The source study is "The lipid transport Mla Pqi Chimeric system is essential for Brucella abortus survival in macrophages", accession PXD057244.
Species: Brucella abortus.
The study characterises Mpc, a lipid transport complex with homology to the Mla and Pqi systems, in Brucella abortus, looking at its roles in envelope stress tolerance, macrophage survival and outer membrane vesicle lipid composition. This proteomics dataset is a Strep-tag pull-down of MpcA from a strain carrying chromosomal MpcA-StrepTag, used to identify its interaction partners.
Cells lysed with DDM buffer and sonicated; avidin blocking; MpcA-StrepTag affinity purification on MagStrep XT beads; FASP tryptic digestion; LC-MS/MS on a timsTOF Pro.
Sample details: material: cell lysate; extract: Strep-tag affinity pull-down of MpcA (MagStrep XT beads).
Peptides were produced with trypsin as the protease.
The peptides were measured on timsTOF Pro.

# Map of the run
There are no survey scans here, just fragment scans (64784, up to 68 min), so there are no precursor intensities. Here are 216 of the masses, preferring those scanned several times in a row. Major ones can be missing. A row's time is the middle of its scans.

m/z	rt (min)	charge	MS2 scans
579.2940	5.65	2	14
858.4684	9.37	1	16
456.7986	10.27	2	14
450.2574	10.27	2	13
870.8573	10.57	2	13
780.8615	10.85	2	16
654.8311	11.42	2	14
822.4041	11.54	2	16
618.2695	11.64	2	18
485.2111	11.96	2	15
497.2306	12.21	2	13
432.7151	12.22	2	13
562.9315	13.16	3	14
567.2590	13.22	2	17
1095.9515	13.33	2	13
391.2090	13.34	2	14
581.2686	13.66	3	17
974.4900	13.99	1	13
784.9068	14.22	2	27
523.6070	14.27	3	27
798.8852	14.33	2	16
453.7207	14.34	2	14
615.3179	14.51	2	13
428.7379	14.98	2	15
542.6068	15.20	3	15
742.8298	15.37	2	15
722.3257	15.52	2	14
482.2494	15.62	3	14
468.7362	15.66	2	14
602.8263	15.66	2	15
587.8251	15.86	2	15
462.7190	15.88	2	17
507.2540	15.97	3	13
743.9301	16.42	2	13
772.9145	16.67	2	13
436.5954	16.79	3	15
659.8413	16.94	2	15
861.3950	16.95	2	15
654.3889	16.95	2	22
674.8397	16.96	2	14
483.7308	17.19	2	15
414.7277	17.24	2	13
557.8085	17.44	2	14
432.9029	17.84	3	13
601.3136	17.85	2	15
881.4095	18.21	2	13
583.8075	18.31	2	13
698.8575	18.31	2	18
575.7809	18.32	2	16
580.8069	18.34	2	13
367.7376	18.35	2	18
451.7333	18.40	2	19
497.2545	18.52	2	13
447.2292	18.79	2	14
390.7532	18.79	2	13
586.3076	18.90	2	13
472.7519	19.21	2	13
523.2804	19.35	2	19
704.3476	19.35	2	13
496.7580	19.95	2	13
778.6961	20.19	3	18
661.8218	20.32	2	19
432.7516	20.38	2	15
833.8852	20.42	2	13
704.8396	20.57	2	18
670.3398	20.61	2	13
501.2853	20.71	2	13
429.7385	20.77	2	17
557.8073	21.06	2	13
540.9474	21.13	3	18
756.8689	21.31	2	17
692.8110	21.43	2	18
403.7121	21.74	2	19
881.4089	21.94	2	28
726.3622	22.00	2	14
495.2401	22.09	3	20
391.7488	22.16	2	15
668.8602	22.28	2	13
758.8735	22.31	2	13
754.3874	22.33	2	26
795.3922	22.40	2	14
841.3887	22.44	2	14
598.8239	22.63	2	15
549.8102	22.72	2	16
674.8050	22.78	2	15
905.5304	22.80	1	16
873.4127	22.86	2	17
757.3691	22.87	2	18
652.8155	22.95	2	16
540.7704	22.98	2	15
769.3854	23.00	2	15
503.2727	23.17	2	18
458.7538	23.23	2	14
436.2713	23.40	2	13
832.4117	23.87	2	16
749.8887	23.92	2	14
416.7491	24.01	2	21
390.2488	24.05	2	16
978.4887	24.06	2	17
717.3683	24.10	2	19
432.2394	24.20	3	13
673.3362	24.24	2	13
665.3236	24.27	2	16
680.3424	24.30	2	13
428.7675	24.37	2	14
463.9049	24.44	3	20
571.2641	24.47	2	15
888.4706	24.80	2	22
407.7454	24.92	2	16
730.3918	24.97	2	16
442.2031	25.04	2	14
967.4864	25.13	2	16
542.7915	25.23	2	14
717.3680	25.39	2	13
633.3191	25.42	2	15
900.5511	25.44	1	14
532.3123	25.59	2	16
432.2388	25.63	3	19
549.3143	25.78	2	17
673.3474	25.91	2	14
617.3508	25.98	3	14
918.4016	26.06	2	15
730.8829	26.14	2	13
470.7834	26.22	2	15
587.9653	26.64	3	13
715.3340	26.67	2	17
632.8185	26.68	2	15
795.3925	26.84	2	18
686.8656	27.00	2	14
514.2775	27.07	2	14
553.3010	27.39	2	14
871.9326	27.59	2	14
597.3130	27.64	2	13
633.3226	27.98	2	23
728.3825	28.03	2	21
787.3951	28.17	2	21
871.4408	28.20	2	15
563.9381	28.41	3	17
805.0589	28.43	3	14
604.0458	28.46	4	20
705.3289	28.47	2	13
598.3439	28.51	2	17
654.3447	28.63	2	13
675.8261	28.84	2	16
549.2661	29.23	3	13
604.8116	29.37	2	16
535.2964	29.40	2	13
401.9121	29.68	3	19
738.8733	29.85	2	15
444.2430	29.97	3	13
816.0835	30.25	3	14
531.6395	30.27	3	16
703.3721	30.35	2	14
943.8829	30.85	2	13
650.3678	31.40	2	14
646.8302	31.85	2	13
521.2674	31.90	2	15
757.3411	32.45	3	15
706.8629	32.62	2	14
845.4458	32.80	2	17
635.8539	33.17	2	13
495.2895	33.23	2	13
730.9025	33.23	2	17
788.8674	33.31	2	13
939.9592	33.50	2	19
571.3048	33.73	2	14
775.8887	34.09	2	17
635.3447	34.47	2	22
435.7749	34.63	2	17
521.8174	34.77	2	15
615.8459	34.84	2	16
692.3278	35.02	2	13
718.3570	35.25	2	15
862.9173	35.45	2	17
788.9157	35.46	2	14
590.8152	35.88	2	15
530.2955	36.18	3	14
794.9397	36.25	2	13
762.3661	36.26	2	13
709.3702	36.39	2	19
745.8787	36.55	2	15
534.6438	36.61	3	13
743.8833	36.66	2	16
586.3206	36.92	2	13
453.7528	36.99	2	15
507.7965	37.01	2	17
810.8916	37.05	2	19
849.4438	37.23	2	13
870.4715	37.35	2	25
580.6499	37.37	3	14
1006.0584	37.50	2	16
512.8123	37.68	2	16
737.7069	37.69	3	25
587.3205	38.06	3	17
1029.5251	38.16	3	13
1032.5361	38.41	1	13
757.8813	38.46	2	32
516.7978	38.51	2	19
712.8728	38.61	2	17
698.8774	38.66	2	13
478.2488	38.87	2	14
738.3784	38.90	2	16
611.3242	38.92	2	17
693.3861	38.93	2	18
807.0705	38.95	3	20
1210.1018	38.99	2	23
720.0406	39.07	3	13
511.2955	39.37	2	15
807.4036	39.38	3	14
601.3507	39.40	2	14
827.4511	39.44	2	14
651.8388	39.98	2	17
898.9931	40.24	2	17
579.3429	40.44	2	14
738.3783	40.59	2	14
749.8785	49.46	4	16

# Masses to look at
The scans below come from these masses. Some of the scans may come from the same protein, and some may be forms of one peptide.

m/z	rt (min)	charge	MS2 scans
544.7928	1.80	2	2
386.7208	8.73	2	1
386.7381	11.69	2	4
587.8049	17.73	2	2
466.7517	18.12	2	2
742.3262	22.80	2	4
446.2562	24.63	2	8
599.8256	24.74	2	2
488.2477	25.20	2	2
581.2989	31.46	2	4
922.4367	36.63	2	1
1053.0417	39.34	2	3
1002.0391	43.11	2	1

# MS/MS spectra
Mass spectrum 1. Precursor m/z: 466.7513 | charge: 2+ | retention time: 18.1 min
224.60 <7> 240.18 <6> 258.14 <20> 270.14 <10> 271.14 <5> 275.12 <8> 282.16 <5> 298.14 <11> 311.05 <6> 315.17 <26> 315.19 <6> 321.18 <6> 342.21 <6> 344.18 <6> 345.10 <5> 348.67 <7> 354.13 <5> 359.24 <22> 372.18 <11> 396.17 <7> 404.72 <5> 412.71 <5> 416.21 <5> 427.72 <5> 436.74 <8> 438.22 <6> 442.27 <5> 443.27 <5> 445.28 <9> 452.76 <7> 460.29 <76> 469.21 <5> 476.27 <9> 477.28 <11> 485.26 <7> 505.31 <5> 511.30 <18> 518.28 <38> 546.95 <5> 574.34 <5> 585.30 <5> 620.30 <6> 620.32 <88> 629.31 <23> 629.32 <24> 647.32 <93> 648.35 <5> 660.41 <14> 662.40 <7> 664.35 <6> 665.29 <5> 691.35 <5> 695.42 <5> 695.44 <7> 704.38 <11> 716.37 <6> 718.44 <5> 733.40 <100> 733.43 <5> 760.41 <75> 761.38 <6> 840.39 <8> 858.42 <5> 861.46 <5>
Plausible peptides:
1) ATIEEIEK, 99%
From: tRNA modification GTPase MnmE (mnmE, Q57AJ6)
Peak labels:
- y2-H2O, 258.14
- y5-H2O^2, 315.17
- int TIE, 344.18
- int IEE, 372.18
- y4, 518.28
- y5-H2O, 629.32
- y5, 647.32
- y6, 760.41
- y7, 861.46
Probable co-eluting peptide: SNLC[Carbamidomethyl]TAIR, charge 2, m/z 467.74; its peaks: y3 359.24, y4 460.29, y5 620.32, y6 733.40

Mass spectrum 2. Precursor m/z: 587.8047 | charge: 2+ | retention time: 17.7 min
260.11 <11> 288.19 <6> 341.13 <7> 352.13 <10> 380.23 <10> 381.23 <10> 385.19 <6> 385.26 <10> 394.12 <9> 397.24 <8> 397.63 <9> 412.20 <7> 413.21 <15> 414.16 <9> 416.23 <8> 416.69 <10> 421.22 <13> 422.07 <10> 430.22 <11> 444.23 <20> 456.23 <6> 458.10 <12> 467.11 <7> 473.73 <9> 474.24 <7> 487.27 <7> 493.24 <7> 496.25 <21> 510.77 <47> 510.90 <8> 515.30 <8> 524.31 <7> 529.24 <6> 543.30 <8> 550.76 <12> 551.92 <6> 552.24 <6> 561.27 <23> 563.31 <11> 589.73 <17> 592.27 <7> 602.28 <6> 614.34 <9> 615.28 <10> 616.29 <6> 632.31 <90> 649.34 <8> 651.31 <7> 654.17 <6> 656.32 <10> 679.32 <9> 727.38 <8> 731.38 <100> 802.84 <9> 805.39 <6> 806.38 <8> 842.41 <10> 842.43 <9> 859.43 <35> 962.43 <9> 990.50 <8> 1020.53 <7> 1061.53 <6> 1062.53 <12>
Plausible peptides:
1) LAMQVASGNQR, 99%
From: tRNA modification GTPase MnmE (mnmE, Q57AJ6)
Peak labels:
- int MQ, 260.11
- a4, 416.23
- y8-H2O^2, 421.22
- y8^2, 430.22
- b4, 444.23
- y4-H2O, 456.23
- y4, 474.24
- a5, 515.30
- b5, 543.30
- y5, 561.27
- b6, 614.34
- y6-NH3, 615.28
- y6, 632.31
- y7, 731.38
- y8-NH3, 842.41
- y8, 859.43
- y10, 1061.53

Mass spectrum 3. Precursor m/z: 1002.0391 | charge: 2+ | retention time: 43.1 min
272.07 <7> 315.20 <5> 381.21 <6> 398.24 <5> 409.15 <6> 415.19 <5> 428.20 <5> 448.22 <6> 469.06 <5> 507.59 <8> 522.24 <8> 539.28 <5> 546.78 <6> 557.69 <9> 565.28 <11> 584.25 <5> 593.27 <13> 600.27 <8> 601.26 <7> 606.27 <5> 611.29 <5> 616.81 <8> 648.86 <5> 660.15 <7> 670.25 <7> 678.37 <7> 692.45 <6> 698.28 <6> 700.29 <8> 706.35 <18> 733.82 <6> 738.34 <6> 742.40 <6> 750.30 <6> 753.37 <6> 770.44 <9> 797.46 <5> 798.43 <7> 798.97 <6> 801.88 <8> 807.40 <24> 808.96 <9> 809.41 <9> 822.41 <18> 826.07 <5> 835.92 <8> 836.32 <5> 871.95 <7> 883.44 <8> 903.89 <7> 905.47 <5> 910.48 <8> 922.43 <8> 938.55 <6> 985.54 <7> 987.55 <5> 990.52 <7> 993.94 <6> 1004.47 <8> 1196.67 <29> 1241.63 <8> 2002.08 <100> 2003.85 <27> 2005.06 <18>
Plausible peptides: unidentified

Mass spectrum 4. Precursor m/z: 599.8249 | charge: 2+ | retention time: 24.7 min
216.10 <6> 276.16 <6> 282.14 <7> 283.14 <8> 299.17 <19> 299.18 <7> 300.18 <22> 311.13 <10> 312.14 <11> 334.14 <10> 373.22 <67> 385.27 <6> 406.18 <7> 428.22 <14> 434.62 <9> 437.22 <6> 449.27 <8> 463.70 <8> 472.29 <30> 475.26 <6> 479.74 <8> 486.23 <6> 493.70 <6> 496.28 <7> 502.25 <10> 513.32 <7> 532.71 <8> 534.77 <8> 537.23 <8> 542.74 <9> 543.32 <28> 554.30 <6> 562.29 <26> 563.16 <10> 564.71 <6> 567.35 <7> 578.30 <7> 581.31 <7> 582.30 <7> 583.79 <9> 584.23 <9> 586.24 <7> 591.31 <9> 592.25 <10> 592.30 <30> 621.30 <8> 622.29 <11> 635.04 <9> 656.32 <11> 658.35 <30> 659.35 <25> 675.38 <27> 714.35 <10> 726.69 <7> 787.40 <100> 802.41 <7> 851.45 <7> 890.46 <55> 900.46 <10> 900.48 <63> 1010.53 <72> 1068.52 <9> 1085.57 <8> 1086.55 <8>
Plausible peptides:
1) IGQIEDAVPTR, 99%
From: tRNA modification GTPase MnmE (mnmE, Q57AJ6)
Peak labels:
- y2, 276.16
- b3-NH3, 282.14
- b3, 299.17
- y3, 373.22
- y4, 472.29
- y10-NH3^2, 534.77
- y5, 543.32
- p-NH3^2, 591.31
- b6, 656.32
- y6, 658.35
- y7, 787.40
- y8, 900.48
- y9-H2O, 1010.53
- y10-NH3, 1068.52
- y10, 1085.57
Probable co-eluting peptide: FYTNLSQATR, charge 2, m/z 600.80; its peaks: y4 475.26, y5 562.29, y6 675.38, y8 890.46

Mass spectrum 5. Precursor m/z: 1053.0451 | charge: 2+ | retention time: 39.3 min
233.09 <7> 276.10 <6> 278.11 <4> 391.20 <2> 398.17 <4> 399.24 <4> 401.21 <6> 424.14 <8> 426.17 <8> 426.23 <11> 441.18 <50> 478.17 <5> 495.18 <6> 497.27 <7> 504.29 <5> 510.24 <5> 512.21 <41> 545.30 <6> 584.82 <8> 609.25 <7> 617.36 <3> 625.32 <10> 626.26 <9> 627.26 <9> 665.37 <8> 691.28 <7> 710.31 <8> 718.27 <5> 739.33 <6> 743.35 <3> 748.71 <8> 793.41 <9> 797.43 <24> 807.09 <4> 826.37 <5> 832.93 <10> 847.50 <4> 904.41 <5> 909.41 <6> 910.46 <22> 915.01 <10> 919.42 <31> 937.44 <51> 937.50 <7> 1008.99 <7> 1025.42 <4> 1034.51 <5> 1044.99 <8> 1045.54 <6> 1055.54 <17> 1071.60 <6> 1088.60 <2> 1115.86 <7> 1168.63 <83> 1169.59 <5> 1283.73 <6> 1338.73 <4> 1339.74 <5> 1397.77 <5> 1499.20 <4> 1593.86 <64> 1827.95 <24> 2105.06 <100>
Plausible peptides:
1) NYYAPTGGLPPQTQLLTDR, 99%
From: (S)-ureidoglycine aminohydrolase (BruAb1_0372, Q57F14)
Peak labels:
- b2, 278.11
- y3, 391.20
- int YYA, 398.17
- b3-NH3, 424.14
- int PTGGL, 426.23
- b3, 441.18
- b4-NH3, 495.18
- b4, 512.21
- y10^2, 584.82
- b5, 609.25
- y5, 617.36
- b6, 710.31
- y15^2, 797.43
- b9-H2O, 919.42
- b9, 937.44
- b10, 1034.51
- y9, 1071.60
- y10, 1168.63
- y12, 1338.73
- y12 13C, 1339.74
- y15, 1593.86
- y17, 1827.95
- p, 2105.06

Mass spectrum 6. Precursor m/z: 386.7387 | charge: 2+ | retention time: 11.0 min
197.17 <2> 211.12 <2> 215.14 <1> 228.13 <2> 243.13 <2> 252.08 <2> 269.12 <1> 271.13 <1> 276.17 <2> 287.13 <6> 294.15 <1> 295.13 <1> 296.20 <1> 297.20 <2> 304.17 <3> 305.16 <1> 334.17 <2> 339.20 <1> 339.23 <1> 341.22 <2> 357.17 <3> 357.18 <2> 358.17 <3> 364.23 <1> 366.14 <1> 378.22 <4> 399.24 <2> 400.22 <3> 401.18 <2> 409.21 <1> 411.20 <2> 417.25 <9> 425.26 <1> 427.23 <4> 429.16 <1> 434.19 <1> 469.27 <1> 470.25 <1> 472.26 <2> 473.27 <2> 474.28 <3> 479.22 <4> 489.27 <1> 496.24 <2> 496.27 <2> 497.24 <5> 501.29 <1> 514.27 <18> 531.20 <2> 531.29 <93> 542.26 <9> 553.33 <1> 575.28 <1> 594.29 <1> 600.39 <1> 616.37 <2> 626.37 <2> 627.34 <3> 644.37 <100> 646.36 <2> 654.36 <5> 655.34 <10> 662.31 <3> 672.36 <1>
Plausible peptides: no peptide assigned

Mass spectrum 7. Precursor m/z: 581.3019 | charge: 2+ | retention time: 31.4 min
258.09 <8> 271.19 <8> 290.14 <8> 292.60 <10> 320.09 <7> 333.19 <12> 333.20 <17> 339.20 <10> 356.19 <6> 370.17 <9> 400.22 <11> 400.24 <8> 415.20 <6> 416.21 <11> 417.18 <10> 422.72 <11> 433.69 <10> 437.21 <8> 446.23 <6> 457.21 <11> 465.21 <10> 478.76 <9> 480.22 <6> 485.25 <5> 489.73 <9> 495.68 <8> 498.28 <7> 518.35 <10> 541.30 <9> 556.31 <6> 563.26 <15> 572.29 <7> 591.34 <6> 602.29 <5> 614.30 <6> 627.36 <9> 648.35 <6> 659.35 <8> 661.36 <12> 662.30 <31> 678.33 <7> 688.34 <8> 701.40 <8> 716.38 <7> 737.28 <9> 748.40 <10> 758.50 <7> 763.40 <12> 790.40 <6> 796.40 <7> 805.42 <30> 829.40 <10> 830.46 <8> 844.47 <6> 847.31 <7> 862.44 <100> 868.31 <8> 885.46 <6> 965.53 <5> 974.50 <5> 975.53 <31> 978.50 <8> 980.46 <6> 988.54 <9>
Plausible peptides:
1) ADLGGSASGLWK, 99%
From: tRNA modification GTPase MnmE (mnmE, Q57AJ6)
Peak labels:
- y2, 333.20
- y9-H2O^2, 422.72
- p-H2O^2, 572.29
- y6, 661.36
- y7, 748.40
- y8, 805.42
- b10, 829.40
- y9, 862.44
- y10, 975.53

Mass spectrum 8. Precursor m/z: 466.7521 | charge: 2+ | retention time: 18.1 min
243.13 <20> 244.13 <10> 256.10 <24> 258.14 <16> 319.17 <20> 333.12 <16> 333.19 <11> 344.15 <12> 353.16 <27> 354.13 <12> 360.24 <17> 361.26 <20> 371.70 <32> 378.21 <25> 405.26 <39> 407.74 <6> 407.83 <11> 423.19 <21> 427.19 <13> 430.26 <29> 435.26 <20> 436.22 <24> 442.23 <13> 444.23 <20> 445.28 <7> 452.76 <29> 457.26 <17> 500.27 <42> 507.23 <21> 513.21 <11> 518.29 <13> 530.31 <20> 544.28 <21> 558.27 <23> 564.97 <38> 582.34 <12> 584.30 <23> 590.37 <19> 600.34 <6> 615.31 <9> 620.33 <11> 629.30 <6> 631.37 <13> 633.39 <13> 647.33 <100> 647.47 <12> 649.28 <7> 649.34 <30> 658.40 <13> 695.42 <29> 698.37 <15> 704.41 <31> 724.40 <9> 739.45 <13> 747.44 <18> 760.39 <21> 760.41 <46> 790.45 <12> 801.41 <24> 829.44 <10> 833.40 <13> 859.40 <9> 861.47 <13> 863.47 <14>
The same precursor as scan 1 and at about the same time. Shared peaks include scan 1's y4, y5, y6 and y7.
Plausible peptides:
1) ATIEEIEK, 98%
From: tRNA modification GTPase MnmE (mnmE, Q57AJ6)
Peak labels:
- y2-H2O, 258.14
- y6-H2O^2, 371.70
- y4-H2O, 500.27
- y4, 518.29
- y5, 647.33
- y6, 760.41
- y7, 861.47

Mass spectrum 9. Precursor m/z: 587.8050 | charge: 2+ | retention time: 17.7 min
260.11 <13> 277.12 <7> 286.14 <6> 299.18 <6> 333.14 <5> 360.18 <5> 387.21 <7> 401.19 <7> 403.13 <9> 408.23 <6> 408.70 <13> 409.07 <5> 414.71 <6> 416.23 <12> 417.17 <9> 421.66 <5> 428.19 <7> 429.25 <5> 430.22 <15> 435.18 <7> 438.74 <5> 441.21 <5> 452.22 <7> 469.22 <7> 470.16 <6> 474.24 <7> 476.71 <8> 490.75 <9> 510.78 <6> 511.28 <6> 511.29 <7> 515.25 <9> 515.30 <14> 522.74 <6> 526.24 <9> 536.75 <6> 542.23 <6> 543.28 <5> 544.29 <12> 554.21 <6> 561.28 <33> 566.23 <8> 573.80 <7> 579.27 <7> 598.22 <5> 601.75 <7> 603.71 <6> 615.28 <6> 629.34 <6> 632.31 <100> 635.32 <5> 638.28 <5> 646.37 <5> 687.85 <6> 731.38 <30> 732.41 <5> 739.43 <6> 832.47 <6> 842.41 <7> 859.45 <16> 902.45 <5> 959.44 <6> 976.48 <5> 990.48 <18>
The same precursor as scan 2 and at about the same time. Shared peaks include that scan's y4, y5, y6, y7, y8 and y8^2.
Plausible peptides:
1) LAMQVASGNQR, 99%
From: tRNA modification GTPase MnmE (mnmE, Q57AJ6)
Peak labels:
- y8^2, 430.22
- y4, 474.24
- y10-NH3^2, 522.74
- y5, 561.28
- y6-NH3, 615.28
- y6, 632.31
- y7, 731.38
- y8-NH3, 842.41
- y8, 859.45
- y9, 990.48

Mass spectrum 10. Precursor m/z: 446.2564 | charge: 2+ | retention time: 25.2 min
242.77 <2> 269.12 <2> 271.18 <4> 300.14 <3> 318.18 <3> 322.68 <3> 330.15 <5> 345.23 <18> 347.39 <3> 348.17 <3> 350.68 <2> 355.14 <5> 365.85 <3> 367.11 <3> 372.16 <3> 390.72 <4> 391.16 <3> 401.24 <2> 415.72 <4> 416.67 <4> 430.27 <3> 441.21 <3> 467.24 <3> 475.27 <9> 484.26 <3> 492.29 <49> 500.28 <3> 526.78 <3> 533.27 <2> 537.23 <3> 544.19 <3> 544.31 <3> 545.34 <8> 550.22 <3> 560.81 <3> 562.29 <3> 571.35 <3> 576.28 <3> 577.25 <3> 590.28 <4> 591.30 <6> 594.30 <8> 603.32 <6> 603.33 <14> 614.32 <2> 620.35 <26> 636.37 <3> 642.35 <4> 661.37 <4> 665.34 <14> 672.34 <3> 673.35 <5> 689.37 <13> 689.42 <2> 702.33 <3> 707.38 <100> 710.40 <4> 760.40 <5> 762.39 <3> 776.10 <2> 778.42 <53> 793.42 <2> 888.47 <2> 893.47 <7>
Plausible peptides:
1) LASQFLGR, 99%
From: tRNA modification GTPase MnmE (mnmE, Q57AJ6)
Peak labels:
- y3, 345.23
- y4-NH3, 475.27
- y4, 492.29
- y5, 620.35
- y6, 707.38
- y7, 778.42

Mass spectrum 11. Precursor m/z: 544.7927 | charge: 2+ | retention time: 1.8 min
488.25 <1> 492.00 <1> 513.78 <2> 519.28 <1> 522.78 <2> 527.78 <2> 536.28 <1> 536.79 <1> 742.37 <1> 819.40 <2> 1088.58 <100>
Plausible peptides:
1) LRNEGATTAR, 90%
From: (S)-ureidoglycine aminohydrolase (BruAb1_0372, Q57F14)
Peak labels:
- y9^2, 488.25
- p-NH3^2, 536.28
- p-NH3^2 13C, 536.79
- b7, 742.37
- y8, 819.40
- p, 1088.58

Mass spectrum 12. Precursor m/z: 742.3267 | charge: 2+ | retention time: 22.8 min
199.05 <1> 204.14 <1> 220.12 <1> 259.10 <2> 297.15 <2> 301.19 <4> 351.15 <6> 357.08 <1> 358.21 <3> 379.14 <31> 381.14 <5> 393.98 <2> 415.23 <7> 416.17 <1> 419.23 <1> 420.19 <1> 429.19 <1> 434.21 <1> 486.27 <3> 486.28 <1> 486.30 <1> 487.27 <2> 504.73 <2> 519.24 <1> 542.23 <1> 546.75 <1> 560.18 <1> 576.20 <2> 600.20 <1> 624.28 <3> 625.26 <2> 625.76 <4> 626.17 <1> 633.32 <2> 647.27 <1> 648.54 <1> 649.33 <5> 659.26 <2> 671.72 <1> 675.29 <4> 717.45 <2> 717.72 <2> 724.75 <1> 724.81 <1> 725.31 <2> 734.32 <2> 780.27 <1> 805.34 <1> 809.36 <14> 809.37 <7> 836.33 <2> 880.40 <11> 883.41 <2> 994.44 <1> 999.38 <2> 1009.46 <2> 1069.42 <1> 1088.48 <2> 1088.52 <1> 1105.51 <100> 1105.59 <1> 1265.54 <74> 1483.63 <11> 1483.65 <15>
Plausible peptides:
1) AFC[Carbamidomethyl]PQAC[Carbamidomethyl]YAGGPGK, 99%
From: (S)-ureidoglycine aminohydrolase (BruAb1_0372, Q57F14)
Peak labels:
- y2, 204.14
- y3, 301.19
- a3, 351.15
- y4, 358.21
- b3, 379.14
- y5, 415.23
- y6, 486.27
- y10^2, 504.73
- y7, 649.33
- b6, 675.29
- y8, 809.36
- y9, 880.40
- b9, 1069.42
- y11-NH3, 1088.48
- y11, 1105.51
- y12, 1265.54
- p, 1483.65

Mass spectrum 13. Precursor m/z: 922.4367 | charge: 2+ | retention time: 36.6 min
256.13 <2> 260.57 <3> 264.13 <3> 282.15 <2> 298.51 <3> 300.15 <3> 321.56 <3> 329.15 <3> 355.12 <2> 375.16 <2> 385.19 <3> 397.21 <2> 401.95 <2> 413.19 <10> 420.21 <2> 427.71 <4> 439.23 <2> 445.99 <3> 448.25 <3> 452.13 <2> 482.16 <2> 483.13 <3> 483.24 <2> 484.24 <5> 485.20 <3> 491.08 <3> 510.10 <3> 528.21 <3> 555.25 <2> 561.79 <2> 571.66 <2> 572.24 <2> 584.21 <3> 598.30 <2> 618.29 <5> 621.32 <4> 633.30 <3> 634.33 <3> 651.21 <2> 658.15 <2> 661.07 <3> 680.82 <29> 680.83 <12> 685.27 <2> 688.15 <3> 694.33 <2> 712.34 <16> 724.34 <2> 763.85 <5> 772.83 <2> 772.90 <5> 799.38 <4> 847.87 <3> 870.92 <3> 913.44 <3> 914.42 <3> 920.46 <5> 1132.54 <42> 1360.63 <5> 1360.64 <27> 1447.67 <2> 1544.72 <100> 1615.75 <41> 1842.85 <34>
Plausible peptides:
1) DIAPSPMPDTGGAWATTR, 90%
From: (S)-ureidoglycine aminohydrolase (BruAb1_0372, Q57F14)
Peak labels:
- int APS, 256.13
- b3-H2O, 282.15
- b3, 300.15
- b4, 397.21
- int PSPM, 413.19
- y4, 448.25
- b5, 484.24
- y5, 634.33
- y13^2, 680.82
- b7-H2O, 694.33
- b7, 712.34
- y14^2, 724.34
- y15-H2O^2, 763.85
- y16-H2O^2, 799.38
- p-H2O^2, 913.44
- y9, 920.46
- y11, 1132.54
- y13, 1360.63
- y14, 1447.67
- y15, 1544.72
- y16, 1615.75

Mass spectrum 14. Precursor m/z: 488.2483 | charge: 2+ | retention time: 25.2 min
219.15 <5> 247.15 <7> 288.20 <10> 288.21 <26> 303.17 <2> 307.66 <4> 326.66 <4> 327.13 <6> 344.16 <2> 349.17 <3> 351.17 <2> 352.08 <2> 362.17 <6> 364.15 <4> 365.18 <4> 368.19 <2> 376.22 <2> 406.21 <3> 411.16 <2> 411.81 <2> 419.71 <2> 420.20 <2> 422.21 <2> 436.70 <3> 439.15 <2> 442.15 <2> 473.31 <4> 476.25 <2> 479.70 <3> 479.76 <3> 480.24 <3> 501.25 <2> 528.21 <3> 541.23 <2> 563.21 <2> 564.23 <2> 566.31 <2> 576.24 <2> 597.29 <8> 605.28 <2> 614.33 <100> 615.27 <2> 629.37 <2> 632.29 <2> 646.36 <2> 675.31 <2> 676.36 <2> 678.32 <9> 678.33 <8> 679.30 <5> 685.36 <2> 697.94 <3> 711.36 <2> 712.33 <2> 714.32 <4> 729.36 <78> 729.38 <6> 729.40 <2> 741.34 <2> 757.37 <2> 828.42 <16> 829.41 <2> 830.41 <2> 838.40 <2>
Plausible peptides:
1) FVDPNDLR, 98%
From: (S)-ureidoglycine aminohydrolase (BruAb1_0372, Q57F14)
Peak labels:
- a2, 219.15
- b2, 247.15
- y2, 288.21
- y5^2, 307.66
- int DPN, 327.13
- b3-H2O, 344.16
- b3, 362.17
- y6^2, 365.18
- y7-NH3^2, 406.21
- int DPND, 442.15
- y5-NH3, 597.29
- y5, 614.33
- y6-NH3, 712.33
- y6, 729.36
- y7, 828.42

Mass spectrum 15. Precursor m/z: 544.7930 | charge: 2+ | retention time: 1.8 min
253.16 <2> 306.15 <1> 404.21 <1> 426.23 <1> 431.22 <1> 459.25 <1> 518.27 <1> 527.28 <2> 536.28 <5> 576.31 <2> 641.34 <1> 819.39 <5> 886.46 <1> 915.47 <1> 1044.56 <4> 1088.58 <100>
Plausible peptides:
1) LRNEGATTAR, 90%
From: (S)-ureidoglycine aminohydrolase (BruAb1_0372, Q57F14)
Peak labels:
- y4-NH3, 431.22
- p-NH3^2, 536.28
- y6, 576.31
- b6, 641.34
- y8, 819.39
- p, 1088.58

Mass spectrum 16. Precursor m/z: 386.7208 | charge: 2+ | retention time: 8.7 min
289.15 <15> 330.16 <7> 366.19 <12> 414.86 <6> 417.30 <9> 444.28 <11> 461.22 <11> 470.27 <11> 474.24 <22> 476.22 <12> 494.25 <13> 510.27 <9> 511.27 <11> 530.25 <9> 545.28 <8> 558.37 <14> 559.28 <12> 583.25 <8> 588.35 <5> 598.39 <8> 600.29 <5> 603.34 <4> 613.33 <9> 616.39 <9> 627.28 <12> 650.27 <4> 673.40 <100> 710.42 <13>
Plausible peptides: no peptide assigned

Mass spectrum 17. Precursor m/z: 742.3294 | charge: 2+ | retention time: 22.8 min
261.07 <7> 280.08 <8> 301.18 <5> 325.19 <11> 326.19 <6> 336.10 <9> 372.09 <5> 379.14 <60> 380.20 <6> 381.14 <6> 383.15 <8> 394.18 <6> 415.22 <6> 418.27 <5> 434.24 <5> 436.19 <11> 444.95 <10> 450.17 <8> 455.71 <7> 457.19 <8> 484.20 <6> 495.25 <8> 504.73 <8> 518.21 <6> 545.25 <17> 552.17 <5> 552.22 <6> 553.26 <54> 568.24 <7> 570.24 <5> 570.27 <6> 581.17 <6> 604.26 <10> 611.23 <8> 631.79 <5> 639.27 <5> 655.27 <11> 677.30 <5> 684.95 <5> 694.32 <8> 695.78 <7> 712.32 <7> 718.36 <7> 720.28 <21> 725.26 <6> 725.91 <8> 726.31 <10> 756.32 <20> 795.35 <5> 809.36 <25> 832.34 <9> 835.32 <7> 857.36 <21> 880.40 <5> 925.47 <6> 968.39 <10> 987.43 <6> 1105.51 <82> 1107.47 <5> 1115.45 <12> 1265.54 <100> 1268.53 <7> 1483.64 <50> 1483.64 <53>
Same precursor as scan 12 and at about the same time. Shared peaks include scan 12's b3, y3, y5, y8, y9, y10^2, y11 and y12.
Plausible peptides:
1) AFC[Carbamidomethyl]PQAC[Carbamidomethyl]YAGGPGK, 99%
From: (S)-ureidoglycine aminohydrolase (BruAb1_0372, Q57F14)
Peak labels:
- y3, 301.18
- b3, 379.14
- y5, 415.22
- y10^2, 504.73
- y11^2, 553.26
- b5, 604.26
- y8, 809.36
- b7, 835.32
- y9, 880.40
- y11, 1105.51
- y12, 1265.54
- p, 1483.64

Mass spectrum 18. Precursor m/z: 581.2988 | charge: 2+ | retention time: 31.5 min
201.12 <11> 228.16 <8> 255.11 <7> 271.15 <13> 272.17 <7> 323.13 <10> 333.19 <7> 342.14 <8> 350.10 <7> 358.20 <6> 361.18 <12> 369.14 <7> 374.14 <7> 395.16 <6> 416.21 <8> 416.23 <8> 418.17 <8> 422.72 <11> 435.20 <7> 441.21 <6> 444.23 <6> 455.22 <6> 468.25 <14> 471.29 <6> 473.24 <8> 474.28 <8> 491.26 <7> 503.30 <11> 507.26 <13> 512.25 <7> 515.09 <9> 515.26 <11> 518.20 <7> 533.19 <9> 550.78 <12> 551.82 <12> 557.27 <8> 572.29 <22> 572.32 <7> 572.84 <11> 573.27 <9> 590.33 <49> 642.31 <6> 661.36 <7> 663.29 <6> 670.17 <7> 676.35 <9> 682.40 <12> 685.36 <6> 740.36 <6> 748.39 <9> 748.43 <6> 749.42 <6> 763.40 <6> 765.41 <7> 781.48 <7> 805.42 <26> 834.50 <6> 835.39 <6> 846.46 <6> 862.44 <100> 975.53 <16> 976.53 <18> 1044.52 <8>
Same precursor as scan 7 and at about the same time. Shared peaks include that scan's y2, y6, y7, y8, y9 and y10.
Plausible peptides:
1) ADLGGSASGLWK, 99%
From: tRNA modification GTPase MnmE (mnmE, Q57AJ6)
Peak labels:
- y2, 333.19
- y9-H2O^2, 422.72
- y4, 503.30
- p-H2O^2, 572.29
- y5-H2O, 572.32
- y5, 590.33
- y6, 661.36
- y7, 748.39
- y8, 805.42
- y9, 862.44
- y10, 975.53
- y10 13C, 976.53

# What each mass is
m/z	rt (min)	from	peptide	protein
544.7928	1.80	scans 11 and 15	LRNEGATTAR	(S)-ureidoglycine aminohydrolase (Q57F14)
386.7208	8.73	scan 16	unknown	-
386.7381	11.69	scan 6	unknown	-
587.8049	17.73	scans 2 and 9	LAMQVASGNQR	mnmE
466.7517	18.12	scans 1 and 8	ATIEEIEK	mnmE
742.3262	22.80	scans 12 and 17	AFC[Carbamidomethyl]PQAC[Carbamidomethyl]YAGGPGK	(S)-ureidoglycine aminohydrolase (Q57F14)
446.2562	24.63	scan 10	LASQFLGR	mnmE
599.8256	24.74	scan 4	IGQIEDAVPTR	mnmE
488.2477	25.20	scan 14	FVDPNDLR	(S)-ureidoglycine aminohydrolase (Q57F14)
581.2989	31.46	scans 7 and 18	ADLGGSASGLWK	mnmE
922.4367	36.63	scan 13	DIAPSPMPDTGGAWATTR	(S)-ureidoglycine aminohydrolase (Q57F14)
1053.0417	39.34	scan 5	NYYAPTGGLPPQTQLLTDR	(S)-ureidoglycine aminohydrolase (Q57F14)
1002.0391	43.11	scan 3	unknown	-

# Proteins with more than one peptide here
- Scans 1, 2, 4, 7, 8, 9, 10 and 18: 5 peptides of tRNA modification GTPase MnmE (mnmE, Q57AJ6). These scans cover residues 147-157, 332-343, 369-379, 388-395 and 413-420 of its 442 residues.
- Scans 5, 11, 12, 13, 14, 15 and 17: 5 peptides of (S)-ureidoglycine aminohydrolase (BruAb1_0372, Q57F14). These scans cover residues 4-22, 127-136, 162-187 and 243-256 of its 272 residues.